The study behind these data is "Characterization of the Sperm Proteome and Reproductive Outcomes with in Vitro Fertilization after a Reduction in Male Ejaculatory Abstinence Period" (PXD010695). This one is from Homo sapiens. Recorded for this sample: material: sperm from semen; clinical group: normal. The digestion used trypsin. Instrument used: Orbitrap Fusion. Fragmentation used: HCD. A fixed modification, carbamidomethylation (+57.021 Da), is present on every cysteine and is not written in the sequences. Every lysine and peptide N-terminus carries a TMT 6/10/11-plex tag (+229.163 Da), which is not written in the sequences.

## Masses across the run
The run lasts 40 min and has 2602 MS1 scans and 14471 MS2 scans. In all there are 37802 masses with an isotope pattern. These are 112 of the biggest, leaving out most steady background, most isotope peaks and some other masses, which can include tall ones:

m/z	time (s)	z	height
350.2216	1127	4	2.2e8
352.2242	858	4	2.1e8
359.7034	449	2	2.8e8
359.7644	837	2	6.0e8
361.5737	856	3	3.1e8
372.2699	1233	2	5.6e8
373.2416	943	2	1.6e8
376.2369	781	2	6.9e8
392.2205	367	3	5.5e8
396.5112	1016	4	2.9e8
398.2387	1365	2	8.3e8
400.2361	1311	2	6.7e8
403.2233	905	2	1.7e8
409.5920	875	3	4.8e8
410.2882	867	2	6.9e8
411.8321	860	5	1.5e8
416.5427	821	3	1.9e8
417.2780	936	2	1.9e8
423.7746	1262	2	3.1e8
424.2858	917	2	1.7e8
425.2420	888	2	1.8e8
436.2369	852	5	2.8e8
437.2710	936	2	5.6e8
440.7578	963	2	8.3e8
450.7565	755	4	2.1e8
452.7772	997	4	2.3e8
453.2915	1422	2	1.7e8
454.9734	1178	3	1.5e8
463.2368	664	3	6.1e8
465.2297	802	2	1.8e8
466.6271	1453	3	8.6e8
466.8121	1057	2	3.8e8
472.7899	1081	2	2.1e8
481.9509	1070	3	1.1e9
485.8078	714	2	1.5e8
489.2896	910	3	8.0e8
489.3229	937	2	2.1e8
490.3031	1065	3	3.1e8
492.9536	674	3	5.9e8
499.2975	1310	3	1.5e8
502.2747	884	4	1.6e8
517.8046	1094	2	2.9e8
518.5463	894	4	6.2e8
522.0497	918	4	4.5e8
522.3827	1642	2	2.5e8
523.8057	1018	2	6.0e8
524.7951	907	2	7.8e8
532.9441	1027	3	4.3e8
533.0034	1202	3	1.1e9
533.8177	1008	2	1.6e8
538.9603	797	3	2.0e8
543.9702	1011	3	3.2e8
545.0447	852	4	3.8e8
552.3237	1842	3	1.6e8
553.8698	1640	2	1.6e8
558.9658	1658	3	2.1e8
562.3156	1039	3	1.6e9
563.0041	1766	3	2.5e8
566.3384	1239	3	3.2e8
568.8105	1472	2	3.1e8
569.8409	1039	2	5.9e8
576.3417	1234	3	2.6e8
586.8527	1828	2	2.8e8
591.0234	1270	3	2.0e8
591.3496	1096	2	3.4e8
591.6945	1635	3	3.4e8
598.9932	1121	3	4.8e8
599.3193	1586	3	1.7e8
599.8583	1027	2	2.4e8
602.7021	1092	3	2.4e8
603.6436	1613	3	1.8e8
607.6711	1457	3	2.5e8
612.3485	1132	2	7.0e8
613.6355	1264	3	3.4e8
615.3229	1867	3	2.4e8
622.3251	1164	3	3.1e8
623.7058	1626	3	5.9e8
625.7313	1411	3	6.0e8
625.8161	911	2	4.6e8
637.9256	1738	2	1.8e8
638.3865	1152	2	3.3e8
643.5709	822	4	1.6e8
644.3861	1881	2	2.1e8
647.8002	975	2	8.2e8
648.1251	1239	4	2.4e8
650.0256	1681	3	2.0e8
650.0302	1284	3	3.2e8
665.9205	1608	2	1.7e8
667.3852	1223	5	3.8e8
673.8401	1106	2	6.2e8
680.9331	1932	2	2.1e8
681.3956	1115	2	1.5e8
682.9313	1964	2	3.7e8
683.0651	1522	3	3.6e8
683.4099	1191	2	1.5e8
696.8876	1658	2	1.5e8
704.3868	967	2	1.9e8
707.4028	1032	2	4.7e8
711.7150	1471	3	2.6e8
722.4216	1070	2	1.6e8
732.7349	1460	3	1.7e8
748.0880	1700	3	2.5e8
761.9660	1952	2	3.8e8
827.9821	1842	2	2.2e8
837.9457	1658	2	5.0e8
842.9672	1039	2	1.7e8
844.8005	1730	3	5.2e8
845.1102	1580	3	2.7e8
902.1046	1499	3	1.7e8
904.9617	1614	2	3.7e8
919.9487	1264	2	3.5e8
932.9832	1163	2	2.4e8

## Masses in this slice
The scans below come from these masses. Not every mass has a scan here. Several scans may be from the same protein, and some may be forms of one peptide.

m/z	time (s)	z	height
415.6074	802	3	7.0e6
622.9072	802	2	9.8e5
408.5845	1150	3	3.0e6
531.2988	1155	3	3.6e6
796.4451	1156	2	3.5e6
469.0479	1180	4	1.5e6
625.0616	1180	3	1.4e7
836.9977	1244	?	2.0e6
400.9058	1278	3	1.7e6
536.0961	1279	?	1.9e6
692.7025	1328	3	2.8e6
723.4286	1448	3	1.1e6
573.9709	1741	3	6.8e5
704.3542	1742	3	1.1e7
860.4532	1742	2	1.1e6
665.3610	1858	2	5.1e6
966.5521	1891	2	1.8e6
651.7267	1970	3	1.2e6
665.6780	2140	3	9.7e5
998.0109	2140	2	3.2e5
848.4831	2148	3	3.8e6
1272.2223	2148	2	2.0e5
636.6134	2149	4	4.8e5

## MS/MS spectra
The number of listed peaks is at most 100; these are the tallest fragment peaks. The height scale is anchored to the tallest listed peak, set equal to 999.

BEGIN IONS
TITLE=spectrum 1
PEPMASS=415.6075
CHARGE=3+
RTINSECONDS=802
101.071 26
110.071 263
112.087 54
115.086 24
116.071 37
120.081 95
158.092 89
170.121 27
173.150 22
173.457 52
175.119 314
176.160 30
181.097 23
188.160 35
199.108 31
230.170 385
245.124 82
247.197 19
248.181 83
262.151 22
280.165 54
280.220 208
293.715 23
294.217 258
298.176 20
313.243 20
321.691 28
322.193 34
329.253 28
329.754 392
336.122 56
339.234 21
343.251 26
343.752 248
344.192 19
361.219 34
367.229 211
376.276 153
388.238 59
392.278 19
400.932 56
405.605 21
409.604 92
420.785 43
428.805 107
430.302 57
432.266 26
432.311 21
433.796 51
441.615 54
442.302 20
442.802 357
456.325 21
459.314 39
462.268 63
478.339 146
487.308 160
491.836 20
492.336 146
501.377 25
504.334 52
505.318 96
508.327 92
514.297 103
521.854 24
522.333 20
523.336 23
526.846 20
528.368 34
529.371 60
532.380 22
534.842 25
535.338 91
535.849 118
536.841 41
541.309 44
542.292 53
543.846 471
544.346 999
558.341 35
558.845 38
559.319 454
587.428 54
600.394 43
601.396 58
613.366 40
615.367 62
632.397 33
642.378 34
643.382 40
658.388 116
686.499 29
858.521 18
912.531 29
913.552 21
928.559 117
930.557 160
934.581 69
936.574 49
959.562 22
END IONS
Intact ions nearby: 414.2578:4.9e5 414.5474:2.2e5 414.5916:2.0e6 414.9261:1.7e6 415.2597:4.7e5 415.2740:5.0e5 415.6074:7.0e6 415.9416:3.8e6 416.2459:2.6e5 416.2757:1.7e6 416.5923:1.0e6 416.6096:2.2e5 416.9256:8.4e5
Labelled peaks: imm(R-NH3) = 112.087, y1-NH3 = 158.092, y1 = 175.119, cleaved tag = 230.170, y2-NH3 = 245.124, y2 = 262.151, y5++ = 280.165, b1++ = 294.217, int VPT = 298.176, b2++ = 343.752, y3-NH3 = 344.192, y3 = 361.219, b3++ = 392.278, precursor-H2O+++ = 409.604, b4-H2O++ = 433.796, b4++ = 442.802, y4 = 462.268, b5++ = 492.336, b6-H2O++ = 526.846, b6++ = 535.849, y5-H2O = 541.309, y5-NH3 = 542.292, y5 = 559.319, b1 = 587.428, y6 = 658.388, b2 = 686.499
Top candidate: KVPTVSR (confident, 99%)
Source protein: Vesicle-trafficking protein SEC22b (SEC22B, O75396)

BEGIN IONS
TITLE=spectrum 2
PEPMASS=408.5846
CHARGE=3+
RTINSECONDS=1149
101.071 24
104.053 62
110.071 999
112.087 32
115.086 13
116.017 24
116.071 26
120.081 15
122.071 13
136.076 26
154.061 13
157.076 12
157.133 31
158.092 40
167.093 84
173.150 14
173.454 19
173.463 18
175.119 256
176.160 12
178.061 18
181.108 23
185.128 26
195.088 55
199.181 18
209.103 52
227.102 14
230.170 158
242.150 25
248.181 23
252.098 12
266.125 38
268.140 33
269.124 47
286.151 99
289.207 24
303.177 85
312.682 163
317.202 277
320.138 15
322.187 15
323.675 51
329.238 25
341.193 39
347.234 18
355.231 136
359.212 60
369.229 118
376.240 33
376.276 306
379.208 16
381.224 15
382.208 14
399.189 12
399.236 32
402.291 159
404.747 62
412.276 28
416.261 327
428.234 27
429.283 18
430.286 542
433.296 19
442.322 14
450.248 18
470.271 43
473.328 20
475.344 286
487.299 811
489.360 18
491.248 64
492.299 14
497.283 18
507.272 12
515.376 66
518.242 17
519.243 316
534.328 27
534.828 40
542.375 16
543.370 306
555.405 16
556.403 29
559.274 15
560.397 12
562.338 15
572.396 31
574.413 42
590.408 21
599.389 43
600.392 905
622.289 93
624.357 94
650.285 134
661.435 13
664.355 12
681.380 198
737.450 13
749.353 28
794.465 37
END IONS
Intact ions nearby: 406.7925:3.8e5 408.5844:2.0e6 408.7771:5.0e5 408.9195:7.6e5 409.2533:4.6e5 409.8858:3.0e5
Labelled peaks: imm(M) = 104.053, cleaved tag = 230.170, a1 = 289.207, y3++ = 312.682, b1 = 317.202, y4++ = 341.193, y1 = 376.276, a2 = 402.291, b2-H2O = 412.276, b2 = 430.286, a3 = 515.376, b3 = 543.370, a4 = 572.396, b4 = 600.392, y3 = 624.357, y4-NH3 = 664.355, y4 = 681.380, y5 = 794.465
Top candidate: SLIGM[+15.9949]TK (probable, 85%)
Source protein: Sorting nexin-1 (SNX1, Q13596)

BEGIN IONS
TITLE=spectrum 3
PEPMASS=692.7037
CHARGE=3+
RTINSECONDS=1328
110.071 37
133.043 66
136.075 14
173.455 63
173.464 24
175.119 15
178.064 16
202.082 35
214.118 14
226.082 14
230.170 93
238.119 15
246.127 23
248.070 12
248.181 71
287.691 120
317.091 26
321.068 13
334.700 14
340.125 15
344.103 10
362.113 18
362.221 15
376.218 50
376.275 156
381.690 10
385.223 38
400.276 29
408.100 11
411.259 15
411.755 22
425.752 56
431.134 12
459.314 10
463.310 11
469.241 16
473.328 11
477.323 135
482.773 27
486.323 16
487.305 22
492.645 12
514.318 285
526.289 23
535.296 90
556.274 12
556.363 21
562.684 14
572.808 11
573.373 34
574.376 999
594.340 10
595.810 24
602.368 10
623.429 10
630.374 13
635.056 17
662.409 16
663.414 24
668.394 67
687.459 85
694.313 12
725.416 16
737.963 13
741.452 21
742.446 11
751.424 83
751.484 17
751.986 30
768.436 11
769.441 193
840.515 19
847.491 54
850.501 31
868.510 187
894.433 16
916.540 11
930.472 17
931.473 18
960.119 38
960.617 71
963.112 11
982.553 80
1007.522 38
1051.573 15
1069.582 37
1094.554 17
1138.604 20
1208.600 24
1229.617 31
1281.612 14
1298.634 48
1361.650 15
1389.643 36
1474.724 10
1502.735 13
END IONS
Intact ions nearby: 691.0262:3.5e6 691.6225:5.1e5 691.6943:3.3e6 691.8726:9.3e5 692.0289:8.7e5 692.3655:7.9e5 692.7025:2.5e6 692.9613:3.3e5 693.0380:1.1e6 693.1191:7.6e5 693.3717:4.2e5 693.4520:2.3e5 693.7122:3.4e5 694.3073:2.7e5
Labelled peaks: imm(C(cam)) = 133.043, int NS = 202.082, int VN = 214.118, cleaved tag = 230.170, int SC = 248.070, y3++ = 287.691, int CC = 321.068, int NSC-H2O = 344.103, int NSC = 362.113, y1 = 376.275, b2 = 400.276, int SCC = 408.100, y2-H2O = 459.314, int PGTVN = 469.241, y2 = 477.323, a3 = 486.323, b3 = 514.318, int PGTVNS = 556.274, y3-H2O = 556.363, y3 = 574.376, b4-NH3 = 594.340, b5 = 668.394, y4 = 687.459, b6-H2O = 751.424, b6 = 769.441, a7 = 840.515, y5 = 847.491, b7-H2O = 850.501, b7 = 868.510, b8 = 982.553, y6 = 1007.522, b9-H2O = 1051.573, b9 = 1069.582, y7 = 1094.554, y8 = 1208.600, b10 = 1229.617, a11 = 1361.650, b11 = 1389.643, b12 = 1502.735
Top candidate: GLNPGTVNSCCIPTK (confident, 99%)
Source protein: Inhibin beta B chain (INHBB, P09529)

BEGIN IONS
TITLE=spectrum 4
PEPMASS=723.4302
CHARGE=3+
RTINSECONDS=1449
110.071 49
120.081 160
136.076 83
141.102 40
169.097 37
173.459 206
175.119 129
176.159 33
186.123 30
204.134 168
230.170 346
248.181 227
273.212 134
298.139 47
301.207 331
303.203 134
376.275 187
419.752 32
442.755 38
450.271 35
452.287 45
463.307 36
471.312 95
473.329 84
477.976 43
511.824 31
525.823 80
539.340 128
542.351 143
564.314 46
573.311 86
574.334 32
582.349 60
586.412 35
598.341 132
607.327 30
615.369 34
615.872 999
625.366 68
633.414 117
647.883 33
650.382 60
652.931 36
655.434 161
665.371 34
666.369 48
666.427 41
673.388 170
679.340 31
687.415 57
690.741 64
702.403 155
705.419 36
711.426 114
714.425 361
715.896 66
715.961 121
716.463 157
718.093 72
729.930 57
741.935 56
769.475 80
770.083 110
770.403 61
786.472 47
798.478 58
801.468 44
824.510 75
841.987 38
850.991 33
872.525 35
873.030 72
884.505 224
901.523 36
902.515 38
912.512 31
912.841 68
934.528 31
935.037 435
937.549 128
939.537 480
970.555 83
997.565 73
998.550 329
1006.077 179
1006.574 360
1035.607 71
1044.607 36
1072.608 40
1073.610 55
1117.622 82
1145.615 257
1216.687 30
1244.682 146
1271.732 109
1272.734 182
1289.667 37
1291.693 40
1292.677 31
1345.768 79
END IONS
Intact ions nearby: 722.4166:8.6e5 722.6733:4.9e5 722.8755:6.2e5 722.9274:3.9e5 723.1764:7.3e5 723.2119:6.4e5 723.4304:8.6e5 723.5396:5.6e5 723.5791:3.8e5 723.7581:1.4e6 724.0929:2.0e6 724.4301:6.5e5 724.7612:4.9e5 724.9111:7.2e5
Labelled peaks: y1 = 175.119, cleaved tag = 230.170, a1 = 273.212, b1 = 301.207, y5 = 574.334, b4 = 598.341, y9++ = 615.872, y6 = 687.415, b5 = 711.426, b6 = 824.510, y13-NH3++ = 841.987
Top candidate: APAEILNGKEISAQIR (confident, 98%)
Source protein: C-1-tetrahydrofolate synthase, cytoplasmic (MTHFD1, P11586)

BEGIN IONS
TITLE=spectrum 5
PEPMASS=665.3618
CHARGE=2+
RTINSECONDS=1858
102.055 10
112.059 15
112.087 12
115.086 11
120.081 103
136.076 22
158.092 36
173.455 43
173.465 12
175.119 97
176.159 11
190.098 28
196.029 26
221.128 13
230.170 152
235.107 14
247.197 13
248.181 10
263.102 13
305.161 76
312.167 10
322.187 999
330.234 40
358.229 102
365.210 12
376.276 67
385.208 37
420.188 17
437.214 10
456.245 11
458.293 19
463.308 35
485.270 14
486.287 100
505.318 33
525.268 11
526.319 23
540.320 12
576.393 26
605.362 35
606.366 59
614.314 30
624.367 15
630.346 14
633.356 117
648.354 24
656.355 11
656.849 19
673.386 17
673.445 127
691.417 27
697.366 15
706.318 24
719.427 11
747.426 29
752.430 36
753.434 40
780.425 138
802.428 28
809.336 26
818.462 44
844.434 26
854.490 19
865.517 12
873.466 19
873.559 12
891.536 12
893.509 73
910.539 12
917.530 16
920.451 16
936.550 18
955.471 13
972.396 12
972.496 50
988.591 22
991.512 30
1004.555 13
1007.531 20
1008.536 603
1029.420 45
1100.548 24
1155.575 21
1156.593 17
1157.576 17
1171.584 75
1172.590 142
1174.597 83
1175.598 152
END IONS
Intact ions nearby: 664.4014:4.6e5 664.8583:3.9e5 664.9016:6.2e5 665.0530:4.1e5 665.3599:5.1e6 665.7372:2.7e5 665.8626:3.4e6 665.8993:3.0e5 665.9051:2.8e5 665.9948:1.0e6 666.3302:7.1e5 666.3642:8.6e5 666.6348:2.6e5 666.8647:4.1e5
Labelled peaks: imm(R-NH3) = 112.087, imm(F) = 120.081, y1-NH3 = 158.092, y1 = 175.119, cleaved tag = 230.170, int DF-CO = 235.107, int DF = 263.102, y2-NH3 = 305.161, y2 = 322.187, a1 = 330.234, b1 = 358.229, y3-NH3 = 420.188, y3 = 437.214, a2 = 458.293, b2 = 486.287, a3 = 605.362, b3 = 633.356, precursor-H2O++ = 656.355, precursor-NH3++ = 656.849, y5 = 697.366, a4 = 752.430, b4 = 780.425, y6 = 844.434, a5 = 865.517, b5 = 893.509, y7-NH3 = 955.471, y7 = 972.496, b6-NH3 = 991.512, b6 = 1008.536
Top candidate: QQFFIDFR (confident, 99%)
Source protein: Inhibin beta B chain (INHBB, P09529)

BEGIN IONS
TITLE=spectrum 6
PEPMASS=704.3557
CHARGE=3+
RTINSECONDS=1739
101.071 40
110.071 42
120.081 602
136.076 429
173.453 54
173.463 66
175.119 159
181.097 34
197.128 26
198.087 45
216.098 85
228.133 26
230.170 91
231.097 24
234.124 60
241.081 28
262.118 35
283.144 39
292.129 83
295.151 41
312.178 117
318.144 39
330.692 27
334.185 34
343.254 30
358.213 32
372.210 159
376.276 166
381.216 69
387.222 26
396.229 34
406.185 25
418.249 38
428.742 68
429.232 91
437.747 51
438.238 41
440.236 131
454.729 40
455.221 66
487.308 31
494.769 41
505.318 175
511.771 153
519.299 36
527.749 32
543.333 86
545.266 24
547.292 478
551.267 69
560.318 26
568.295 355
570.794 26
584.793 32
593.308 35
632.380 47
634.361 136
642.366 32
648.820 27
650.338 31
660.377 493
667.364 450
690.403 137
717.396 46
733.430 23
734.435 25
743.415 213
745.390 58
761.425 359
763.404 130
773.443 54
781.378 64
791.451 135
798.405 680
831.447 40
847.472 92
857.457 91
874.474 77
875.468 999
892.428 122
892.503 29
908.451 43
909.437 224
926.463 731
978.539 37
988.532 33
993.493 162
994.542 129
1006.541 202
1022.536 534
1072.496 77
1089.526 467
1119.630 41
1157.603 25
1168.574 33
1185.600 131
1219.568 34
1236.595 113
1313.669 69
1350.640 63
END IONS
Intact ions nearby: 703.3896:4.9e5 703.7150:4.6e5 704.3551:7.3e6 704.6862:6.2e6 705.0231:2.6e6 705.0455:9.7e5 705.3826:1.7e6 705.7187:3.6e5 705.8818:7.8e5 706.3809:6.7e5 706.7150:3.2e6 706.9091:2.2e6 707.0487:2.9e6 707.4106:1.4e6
Labelled peaks: imm(Q) = 101.071, imm(H) = 110.071, imm(F) = 120.081, imm(Y) = 136.076, y1 = 175.119, int TN-H2O = 198.087, int TN = 216.098, int VQ = 228.133, cleaved tag = 230.170, int TE = 231.097, int NF-CO = 234.124, int NF = 262.118, int YQ = 292.129, y2-NH3 = 295.151, y2 = 312.178, y5++ = 334.185, b2 = 418.249, y3 = 440.236, y7-NH3++ = 455.221, a3 = 519.299, y8++ = 545.266, b3 = 547.292, y4-NH3 = 551.267, y4 = 568.295, a4 = 632.380, b4-H2O = 642.366, y5-NH3 = 650.338, b4 = 660.377, y5 = 667.364, a5 = 733.430, b5-H2O = 743.415, b5 = 761.425, y6-NH3 = 781.378, y6 = 798.405, a6 = 847.472, b6-H2O = 857.457, b6 = 875.468, y7-NH3 = 909.437, y7 = 926.463, a7 = 994.542, b7 = 1022.536, y8-NH3 = 1072.496, y8 = 1089.526, a8 = 1157.603, b8-NH3 = 1168.574, b8 = 1185.600, y9-NH3 = 1219.568, y9 = 1236.595, b9 = 1313.669, y10 = 1350.640
Top candidate: STELTNFYQMVQQHR (confident, 99%)
Source protein: Ciliary microtubule inner protein 2C (CIMIP2C, A6NJV1)
Probably co-isolated: IAEFTTNLTEEEEK/3 at m/z 704.71, with y1 = 376.276, y2 = 505.318, b3 = 543.333, y3 = 634.361, b4 = 690.403, y4 = 763.404, b5 = 791.451, b6 = 892.503, y6 = 993.493, b7 = 1006.541, b8 = 1119.630

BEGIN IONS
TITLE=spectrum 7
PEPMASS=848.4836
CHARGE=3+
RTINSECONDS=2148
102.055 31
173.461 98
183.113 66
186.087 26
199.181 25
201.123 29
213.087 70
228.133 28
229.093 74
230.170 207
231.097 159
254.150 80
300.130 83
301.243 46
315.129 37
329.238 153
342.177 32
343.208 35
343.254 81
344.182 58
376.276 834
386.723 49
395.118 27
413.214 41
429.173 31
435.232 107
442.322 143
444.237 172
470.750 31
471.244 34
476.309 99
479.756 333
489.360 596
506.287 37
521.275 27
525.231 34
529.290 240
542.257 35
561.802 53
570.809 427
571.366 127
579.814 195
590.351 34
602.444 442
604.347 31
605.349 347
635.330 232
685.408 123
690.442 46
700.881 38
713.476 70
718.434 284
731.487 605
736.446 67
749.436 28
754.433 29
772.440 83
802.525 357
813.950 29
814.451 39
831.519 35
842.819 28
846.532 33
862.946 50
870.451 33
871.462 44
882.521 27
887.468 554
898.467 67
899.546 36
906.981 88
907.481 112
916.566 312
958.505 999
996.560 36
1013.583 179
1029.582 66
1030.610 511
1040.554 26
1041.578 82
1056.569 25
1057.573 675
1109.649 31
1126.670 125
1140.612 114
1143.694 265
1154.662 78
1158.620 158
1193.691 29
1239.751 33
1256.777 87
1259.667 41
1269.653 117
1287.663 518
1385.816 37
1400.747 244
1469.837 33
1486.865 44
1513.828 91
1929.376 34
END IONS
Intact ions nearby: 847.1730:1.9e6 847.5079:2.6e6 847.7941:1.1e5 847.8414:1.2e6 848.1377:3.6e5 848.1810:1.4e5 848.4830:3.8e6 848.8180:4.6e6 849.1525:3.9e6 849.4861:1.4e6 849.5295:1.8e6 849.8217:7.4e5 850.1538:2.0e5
Labelled peaks: imm(E) = 102.055, int VT-H2O = 183.113, int NA = 186.087, int VT = 201.123, int TE-H2O = 213.087, int LN = 228.133, int NN = 229.093, cleaved tag = 230.170, int TE = 231.097, int NNA = 300.130, int NAE = 315.129, int LNN = 342.177, b1 = 343.254, int TEI = 344.182, y1 = 376.276, int LNNA = 413.214, int NNAE = 429.173, b2 = 442.322, y2 = 489.360, b3 = 571.366, y3 = 602.444, b4 = 685.408, y4-H2O = 713.476, y4 = 731.487, b5-H2O = 754.433, b5 = 772.440, y5 = 802.525, b6 = 887.468, y6-NH3 = 899.546, y6 = 916.566, b7 = 958.505, y7-NH3 = 1013.583, a8 = 1029.582, y7 = 1030.610, b8-NH3 = 1040.554, b8 = 1057.573, y8-NH3 = 1126.670, b9-H2O = 1140.612, y8 = 1143.694, b9 = 1158.620, y9-NH3 = 1239.751, y9 = 1256.777, a10 = 1259.667, b10-H2O = 1269.653, b10 = 1287.663, y10 = 1385.816, b11 = 1400.747, y11-NH3 = 1469.837, y11 = 1486.865, b12 = 1513.828
Top candidate: IVENSDAVTEILNNAELLK (confident, 99%)
Source protein: 26S proteasome non-ATPase regulatory subunit 5 (PSMD5, Q16401)

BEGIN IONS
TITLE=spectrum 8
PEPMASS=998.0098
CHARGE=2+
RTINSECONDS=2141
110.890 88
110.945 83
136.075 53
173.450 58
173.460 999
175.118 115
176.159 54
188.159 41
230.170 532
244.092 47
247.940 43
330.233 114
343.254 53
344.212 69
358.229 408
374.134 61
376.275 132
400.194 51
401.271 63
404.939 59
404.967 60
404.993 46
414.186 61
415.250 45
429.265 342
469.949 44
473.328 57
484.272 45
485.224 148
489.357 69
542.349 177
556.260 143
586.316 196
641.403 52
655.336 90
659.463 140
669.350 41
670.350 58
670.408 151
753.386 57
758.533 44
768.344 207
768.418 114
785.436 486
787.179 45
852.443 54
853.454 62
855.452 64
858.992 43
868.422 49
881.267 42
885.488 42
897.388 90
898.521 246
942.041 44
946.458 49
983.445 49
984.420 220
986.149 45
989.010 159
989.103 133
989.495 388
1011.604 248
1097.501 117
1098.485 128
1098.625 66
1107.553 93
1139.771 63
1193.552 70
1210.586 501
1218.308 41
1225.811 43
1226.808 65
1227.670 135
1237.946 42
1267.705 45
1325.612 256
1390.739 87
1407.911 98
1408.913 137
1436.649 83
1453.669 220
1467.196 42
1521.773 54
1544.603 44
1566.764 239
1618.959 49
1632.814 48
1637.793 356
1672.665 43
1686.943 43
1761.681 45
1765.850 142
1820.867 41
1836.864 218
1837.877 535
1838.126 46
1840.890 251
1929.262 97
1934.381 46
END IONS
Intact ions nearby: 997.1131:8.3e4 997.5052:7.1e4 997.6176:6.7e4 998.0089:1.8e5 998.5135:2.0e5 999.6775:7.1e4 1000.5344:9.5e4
Labelled peaks: imm(Y) = 136.075, y1 = 175.118, cleaved tag = 230.170, int QD = 244.092, a1 = 330.233, b1 = 358.229, y4-NH3 = 400.194, a2 = 401.271, b2 = 429.265, b3 = 542.349, b4 = 670.408, y7 = 768.344, b5 = 785.436, y8 = 897.388, b6 = 898.521, y9 = 984.420, precursor-H2O++ = 989.010, precursor-NH3++ = 989.495, b7 = 1011.604, y10 = 1097.501, b8 = 1098.625, y11-NH3 = 1193.552, y11 = 1210.586, b9 = 1227.670, y12 = 1325.612, b10 = 1390.739, y13-NH3 = 1436.649, y13 = 1453.669, b11 = 1521.773, y14 = 1566.764, y15 = 1637.793
Top candidate: QALQDLLSEYMGNAGR (confident, 99%)
Source protein: Catenin alpha-1 (CTNNA1, P35221)

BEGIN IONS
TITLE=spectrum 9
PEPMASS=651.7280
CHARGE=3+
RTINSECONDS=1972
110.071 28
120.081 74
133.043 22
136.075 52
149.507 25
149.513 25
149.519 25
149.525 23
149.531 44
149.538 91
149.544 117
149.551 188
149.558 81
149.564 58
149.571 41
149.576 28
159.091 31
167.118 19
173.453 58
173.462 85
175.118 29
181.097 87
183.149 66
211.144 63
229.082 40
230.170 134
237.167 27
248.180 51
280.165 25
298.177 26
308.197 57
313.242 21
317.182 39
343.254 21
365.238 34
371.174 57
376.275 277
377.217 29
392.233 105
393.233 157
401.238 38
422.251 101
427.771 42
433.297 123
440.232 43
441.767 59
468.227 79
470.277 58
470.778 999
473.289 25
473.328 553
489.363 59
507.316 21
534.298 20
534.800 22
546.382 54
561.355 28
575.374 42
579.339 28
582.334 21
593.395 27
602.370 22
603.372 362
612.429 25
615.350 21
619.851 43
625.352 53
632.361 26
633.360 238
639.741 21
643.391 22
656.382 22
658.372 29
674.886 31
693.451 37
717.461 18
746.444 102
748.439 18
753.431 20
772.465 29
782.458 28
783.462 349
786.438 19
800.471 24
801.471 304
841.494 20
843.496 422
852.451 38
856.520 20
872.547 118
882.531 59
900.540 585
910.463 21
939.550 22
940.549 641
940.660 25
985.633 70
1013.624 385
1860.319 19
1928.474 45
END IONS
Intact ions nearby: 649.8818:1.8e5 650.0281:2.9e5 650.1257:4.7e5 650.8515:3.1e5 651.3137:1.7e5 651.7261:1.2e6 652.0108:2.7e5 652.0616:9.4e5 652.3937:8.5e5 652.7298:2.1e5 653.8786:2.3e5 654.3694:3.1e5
Labelled peaks: imm(C(cam)) = 133.043, imm(Y) = 136.075, int PL-CO = 183.149, int PL = 211.144, cleaved tag = 230.170, y2++ = 237.167, int PTV-H2O = 280.165, int PTV = 298.177, int PLP = 308.197, y3++ = 317.182, a1 = 365.238, int PLC = 371.174, y1 = 376.275, b1 = 393.233, y5++ = 422.251, int PPLC = 468.227, y6++ = 470.778, y2 = 473.328, a3 = 575.374, b3 = 603.372, y3-H2O = 615.350, y3 = 633.360, y4 = 746.444, y12-NH3++ = 772.465, b5-H2O = 783.462, b5 = 801.471, y5 = 843.496, a6 = 872.547, b6-H2O = 882.531, b6 = 900.540, y6 = 940.549, a7 = 985.633, b7 = 1013.624
Top candidate: YPLPTVLPPLCPK (confident, 99%)
Source protein: Ciliary microtubule inner protein 2C (CIMIP2C, A6NJV1)

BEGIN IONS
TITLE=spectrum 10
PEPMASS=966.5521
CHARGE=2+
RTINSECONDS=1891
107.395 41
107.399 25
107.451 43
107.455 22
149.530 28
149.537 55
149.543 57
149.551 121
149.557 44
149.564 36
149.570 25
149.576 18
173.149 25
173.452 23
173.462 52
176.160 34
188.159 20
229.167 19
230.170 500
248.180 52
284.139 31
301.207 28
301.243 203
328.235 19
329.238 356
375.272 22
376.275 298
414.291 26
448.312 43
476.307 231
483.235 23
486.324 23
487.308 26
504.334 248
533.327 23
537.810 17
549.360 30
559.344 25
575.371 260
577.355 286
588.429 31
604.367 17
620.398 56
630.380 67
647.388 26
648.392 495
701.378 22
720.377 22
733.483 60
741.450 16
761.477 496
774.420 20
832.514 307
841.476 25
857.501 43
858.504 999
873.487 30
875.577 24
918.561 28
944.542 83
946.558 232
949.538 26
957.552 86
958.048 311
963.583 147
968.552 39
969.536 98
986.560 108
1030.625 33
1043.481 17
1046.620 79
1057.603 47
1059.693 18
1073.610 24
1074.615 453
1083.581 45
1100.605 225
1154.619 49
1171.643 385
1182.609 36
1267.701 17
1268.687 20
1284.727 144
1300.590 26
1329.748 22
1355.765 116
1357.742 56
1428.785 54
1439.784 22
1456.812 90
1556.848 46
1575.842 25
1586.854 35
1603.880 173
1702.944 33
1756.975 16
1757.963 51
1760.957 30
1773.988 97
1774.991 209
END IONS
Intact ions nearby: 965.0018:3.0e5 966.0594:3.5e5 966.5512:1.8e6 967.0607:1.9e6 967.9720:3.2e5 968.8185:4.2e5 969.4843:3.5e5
Labelled peaks: cleaved tag = 230.170, int PW = 284.139, a1 = 301.243, b1 = 329.238, y1 = 376.275, a2 = 448.312, b2 = 476.307, int QPWA = 483.235, y2-H2O = 486.324, y2-NH3 = 487.308, y2 = 504.334, a3 = 549.360, b3-H2O = 559.344, y3 = 575.371, b3 = 577.355, a4 = 620.398, b4-H2O = 630.380, b4 = 648.392, a5 = 733.483, b5 = 761.477, b6 = 832.514, y5-NH3 = 841.476, y5 = 858.504, a7 = 918.561, b7 = 946.558, precursor-H2O++ = 957.552, precursor-NH3++ = 958.048, y6-NH3 = 969.536, y6 = 986.560, a8 = 1046.620, b8 = 1074.615, y7-NH3 = 1083.581, y7 = 1100.605, y8 = 1171.643, y9-NH3 = 1267.701, y9 = 1284.727, a10 = 1329.748, y10 = 1355.765, b10 = 1357.742, b11 = 1428.785, y11-NH3 = 1439.784, y11 = 1456.812, b12 = 1556.848, y12-NH3 = 1586.854, y12 = 1603.880
Top candidate: VFTAIANQPWAQK (probable, 90%)
Source protein: 26S proteasome non-ATPase regulatory subunit 5 (PSMD5, Q16401)

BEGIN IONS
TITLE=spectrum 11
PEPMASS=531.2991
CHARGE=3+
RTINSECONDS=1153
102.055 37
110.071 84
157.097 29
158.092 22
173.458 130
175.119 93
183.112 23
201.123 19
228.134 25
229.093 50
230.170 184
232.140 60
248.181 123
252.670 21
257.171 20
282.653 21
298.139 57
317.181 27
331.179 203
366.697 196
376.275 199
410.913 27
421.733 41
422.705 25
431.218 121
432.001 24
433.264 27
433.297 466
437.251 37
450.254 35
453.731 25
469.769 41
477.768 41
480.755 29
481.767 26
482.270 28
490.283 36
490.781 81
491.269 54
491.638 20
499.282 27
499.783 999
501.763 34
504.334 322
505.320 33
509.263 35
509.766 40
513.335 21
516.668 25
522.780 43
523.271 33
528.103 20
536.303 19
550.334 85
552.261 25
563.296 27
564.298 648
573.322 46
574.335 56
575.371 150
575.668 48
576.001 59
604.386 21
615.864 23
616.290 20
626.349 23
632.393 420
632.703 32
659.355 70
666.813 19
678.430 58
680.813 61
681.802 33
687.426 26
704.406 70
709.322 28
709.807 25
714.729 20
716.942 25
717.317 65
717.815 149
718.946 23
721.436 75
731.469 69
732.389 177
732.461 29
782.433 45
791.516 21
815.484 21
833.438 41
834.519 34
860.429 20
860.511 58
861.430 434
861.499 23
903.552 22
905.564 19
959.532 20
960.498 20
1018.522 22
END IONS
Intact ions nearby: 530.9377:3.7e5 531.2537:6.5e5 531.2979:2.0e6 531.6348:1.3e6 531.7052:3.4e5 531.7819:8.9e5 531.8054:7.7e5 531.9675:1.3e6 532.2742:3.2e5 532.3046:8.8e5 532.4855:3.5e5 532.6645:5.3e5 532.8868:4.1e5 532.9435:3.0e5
Labelled peaks: imm(E) = 102.055, int VGA = 228.134, cleaved tag = 230.170, y3++ = 252.670, int PAE = 298.139, y1 = 376.275, y2 = 433.297, b2 = 450.254, y3 = 504.334, a3 = 536.303, b3 = 564.298, y4 = 575.371, y5 = 632.393, b5 = 732.389, a6 = 833.438, y7 = 860.511, b6 = 861.430, b7 = 960.498
Top candidate: GYNPAEVGAAGK (confident, 99%)
Source protein: Translation initiation factor eIF2B subunit epsilon (EIF2B5, Q13144)

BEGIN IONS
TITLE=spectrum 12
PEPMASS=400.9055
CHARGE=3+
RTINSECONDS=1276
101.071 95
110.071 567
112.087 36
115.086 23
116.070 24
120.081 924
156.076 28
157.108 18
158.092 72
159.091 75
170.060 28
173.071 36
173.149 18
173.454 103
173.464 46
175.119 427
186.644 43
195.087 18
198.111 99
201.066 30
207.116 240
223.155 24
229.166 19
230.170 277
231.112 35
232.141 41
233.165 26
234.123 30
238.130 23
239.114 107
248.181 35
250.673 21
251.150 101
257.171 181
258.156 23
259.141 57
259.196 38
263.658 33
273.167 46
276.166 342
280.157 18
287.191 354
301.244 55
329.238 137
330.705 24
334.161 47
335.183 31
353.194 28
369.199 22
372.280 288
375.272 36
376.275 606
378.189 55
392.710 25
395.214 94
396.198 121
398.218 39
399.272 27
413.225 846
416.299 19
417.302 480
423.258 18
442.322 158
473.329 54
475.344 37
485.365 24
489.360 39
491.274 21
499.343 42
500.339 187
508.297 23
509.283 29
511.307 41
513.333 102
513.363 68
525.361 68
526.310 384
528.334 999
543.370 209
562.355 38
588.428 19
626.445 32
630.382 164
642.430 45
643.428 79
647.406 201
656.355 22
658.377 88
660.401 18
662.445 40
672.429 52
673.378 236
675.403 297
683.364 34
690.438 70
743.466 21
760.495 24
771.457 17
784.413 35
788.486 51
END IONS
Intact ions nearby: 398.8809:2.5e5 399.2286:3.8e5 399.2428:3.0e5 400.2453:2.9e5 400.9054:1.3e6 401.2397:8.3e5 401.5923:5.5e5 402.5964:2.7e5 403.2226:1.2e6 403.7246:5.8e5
Labelled peaks: imm(Q) = 101.071, imm(H) = 110.071, imm(R-NH3) = 112.087, imm(F) = 120.081, y1-H2O = 157.108, y1-NH3 = 158.092, y1 = 175.119, y3-H2O++ = 198.111, y3++ = 207.116, int LH-CO = 223.155, cleaved tag = 230.170, int HT = 239.114, int LH = 251.150, y2-H2O = 258.156, y2-NH3 = 259.141, a1 = 259.196, y4++ = 263.658, y2 = 276.166, b1 = 287.191, a2 = 372.280, y6-NH3++ = 392.710, y3-H2O = 395.214, y3-NH3 = 396.198, int FLH = 398.218, y3 = 413.225, a3 = 500.339, y4-H2O = 508.297, y4-NH3 = 509.283, b3-NH3 = 511.307, y4 = 526.310, b3 = 528.334, a4 = 647.406, y5-NH3 = 656.355, b4-NH3 = 658.377, y5 = 673.378, b4 = 675.403, a5 = 760.495, b5-NH3 = 771.457, y6-NH3 = 784.413, b5 = 788.486
Top candidate: GLQFLHTR (confident, 99%)
Source protein: Serine/threonine-protein kinase WNK1 (WNK1, Q9H4A3) (or a close relative)

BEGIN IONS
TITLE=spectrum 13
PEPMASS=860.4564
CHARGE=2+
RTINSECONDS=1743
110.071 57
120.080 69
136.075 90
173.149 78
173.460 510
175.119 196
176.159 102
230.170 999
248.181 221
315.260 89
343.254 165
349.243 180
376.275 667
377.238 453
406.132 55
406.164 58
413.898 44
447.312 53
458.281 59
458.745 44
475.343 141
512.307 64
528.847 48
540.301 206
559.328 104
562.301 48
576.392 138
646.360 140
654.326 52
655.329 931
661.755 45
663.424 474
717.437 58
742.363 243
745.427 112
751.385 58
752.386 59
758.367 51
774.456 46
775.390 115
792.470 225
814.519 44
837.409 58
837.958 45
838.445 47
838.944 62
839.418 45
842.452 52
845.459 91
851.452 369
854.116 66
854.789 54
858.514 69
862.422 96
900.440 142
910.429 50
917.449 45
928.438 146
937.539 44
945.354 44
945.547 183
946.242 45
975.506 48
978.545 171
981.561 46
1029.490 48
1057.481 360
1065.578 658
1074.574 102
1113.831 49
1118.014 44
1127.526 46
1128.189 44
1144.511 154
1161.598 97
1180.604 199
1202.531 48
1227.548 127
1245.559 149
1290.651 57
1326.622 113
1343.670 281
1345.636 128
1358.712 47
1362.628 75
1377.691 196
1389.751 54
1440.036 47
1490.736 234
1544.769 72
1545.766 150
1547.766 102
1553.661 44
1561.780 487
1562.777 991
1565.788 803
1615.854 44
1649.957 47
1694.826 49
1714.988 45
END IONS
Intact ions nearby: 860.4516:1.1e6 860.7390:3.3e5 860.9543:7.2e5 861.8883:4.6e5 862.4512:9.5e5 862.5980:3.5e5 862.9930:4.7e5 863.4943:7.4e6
Labelled peaks: imm(F) = 120.080, imm(Y) = 136.075, cleaved tag = 230.170, a1 = 349.243, y1 = 376.275, b1 = 377.238, y2 = 475.343, a2 = 512.307, b2 = 540.301, y3 = 576.392, b3 = 655.329, y4 = 663.424, b4 = 742.363, y5-H2O = 774.456, y5 = 792.470, precursor-H2O++ = 851.452, a5 = 900.440, b5-H2O = 910.429, b5 = 928.438, y6 = 978.545, a6 = 1029.490, b6 = 1057.481, y7 = 1065.578, b7 = 1144.511, y8 = 1180.604, b8-H2O = 1227.548, b8 = 1245.559, b9-H2O = 1326.622, y9 = 1343.670
Top candidate: FYDSWESTVK (confident, 99%)
Source protein: Serine/threonine-protein kinase WNK1 (WNK1, Q9H4A3)
Probably co-isolated: LSESVLSPPCFVR/2 at m/z 860.47, with y1 = 175.119, b3 = 559.328, b4 = 646.360, b5 = 745.427, y6 = 775.390, b6 = 858.514, y7 = 862.422, b7 = 945.547, y8 = 975.506, y9 = 1074.574, y11 = 1290.651, y12 = 1377.691

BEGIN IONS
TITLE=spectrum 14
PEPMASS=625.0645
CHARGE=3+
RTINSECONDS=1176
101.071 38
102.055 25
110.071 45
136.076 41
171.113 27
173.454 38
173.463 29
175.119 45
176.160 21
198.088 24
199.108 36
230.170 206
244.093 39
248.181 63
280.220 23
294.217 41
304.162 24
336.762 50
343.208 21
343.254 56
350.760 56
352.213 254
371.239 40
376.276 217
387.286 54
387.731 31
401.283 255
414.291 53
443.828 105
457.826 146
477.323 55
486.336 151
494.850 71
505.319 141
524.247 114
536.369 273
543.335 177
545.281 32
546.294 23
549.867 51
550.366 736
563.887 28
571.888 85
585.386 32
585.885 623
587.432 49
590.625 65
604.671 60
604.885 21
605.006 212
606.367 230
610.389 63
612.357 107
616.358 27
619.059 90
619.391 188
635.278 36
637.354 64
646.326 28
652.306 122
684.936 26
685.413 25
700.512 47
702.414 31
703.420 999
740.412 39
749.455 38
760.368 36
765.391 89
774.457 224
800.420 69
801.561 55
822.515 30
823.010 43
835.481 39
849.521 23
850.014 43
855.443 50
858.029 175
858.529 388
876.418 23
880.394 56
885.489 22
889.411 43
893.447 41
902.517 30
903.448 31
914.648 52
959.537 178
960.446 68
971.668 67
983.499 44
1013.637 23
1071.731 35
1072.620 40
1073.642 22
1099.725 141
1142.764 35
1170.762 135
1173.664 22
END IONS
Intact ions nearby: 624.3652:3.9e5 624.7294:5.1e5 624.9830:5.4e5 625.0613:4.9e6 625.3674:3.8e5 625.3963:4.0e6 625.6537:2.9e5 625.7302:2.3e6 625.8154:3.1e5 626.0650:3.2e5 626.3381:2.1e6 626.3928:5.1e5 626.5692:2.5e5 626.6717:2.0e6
Labelled peaks: imm(Q) = 101.071, imm(E) = 102.055, int IG = 171.113, int PT = 199.108, cleaved tag = 230.170, b1++ = 294.217, y4-H2O++ = 343.208, b2++ = 350.760, y4++ = 352.213, y1 = 376.276, y5++ = 387.731, b3++ = 401.283, b4++ = 457.826, b5++ = 486.336, y2 = 505.319, b6++ = 550.366, b7++ = 585.885, b1 = 587.432, y3 = 606.367, precursor-H2O+++ = 619.059, precursor-NH3+++ = 619.391, b9++ = 684.936, y4-H2O = 685.413, b2 = 700.512, y4 = 703.420, b10++ = 749.455, y5 = 774.457, b3 = 801.561, y6-NH3 = 885.489, y6 = 902.517, b4 = 914.648, y7 = 959.537, b5 = 971.668, a6 = 1071.731, y8 = 1072.620, b6 = 1099.725, a7 = 1142.764, b7 = 1170.762, y9 = 1173.664
Top candidate: KITIGQAPTEK (confident, 99%)
Source protein: C-1-tetrahydrofolate synthase, cytoplasmic (MTHFD1, P11586)

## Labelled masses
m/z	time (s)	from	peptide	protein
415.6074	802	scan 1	KVPTVSR	SEC22B
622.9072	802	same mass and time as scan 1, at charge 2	KVPTVSR	SEC22B
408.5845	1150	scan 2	SLIGM[+15.9949]TK	SNX1
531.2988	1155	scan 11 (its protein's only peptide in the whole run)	GYNPAEVGAAGK	EIF2B5 (rests on one peptide)
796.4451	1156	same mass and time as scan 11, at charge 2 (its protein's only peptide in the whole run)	GYNPAEVGAAGK	EIF2B5 (rests on one peptide)
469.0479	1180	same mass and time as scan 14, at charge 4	KITIGQAPTEK	MTHFD1
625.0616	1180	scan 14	KITIGQAPTEK	MTHFD1
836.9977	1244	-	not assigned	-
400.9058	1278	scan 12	GLQFLHTR	WNK1 (or a close relative)
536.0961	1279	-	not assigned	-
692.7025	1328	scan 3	GLNPGTVNSCCIPTK	INHBB
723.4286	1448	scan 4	APAEILNGKEISAQIR	MTHFD1
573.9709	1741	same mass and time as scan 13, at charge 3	FYDSWESTVK	WNK1
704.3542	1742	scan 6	STELTNFYQMVQQHR	CIMIP2C
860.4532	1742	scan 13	FYDSWESTVK	WNK1
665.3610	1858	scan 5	QQFFIDFR	INHBB
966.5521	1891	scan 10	VFTAIANQPWAQK	PSMD5
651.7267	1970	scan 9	YPLPTVLPPLCPK	CIMIP2C
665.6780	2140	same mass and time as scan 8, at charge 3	QALQDLLSEYMGNAGR	CTNNA1
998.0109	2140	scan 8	QALQDLLSEYMGNAGR	CTNNA1
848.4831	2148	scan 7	IVENSDAVTEILNNAELLK	PSMD5
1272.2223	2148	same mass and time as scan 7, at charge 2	IVENSDAVTEILNNAELLK	PSMD5
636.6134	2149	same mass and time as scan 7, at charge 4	IVENSDAVTEILNNAELLK	PSMD5

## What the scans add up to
- Scans 3 and 5: 2 peptides of Inhibin beta B chain (INHBB, P09529). These scans cover residues 306-313 and 362-376 of its 407 residues.
- Scans 4 and 14: 2 peptides of C-1-tetrahydrofolate synthase, cytoplasmic (MTHFD1, P11586). These scans cover residues 2-17 and 543-553 of its 935 residues.
- Scans 6 and 9: 2 peptides of Ciliary microtubule inner protein 2C (CIMIP2C, A6NJV1). These scans cover residues 108-122 and 148-160 of its 201 residues.
- Scans 7 and 10: 2 peptides of 26S proteasome non-ATPase regulatory subunit 5 (PSMD5, Q16401). These scans cover residues 110-128 and 417-429 of its 504 residues.
- Scans 12 and 13: 2 peptides of Serine/threonine-protein kinase WNK1 (WNK1, Q9H4A3). These scans cover residues 283-292 and 334-341 of its 2382 residues. 1 of the peptides could also come from a close relative.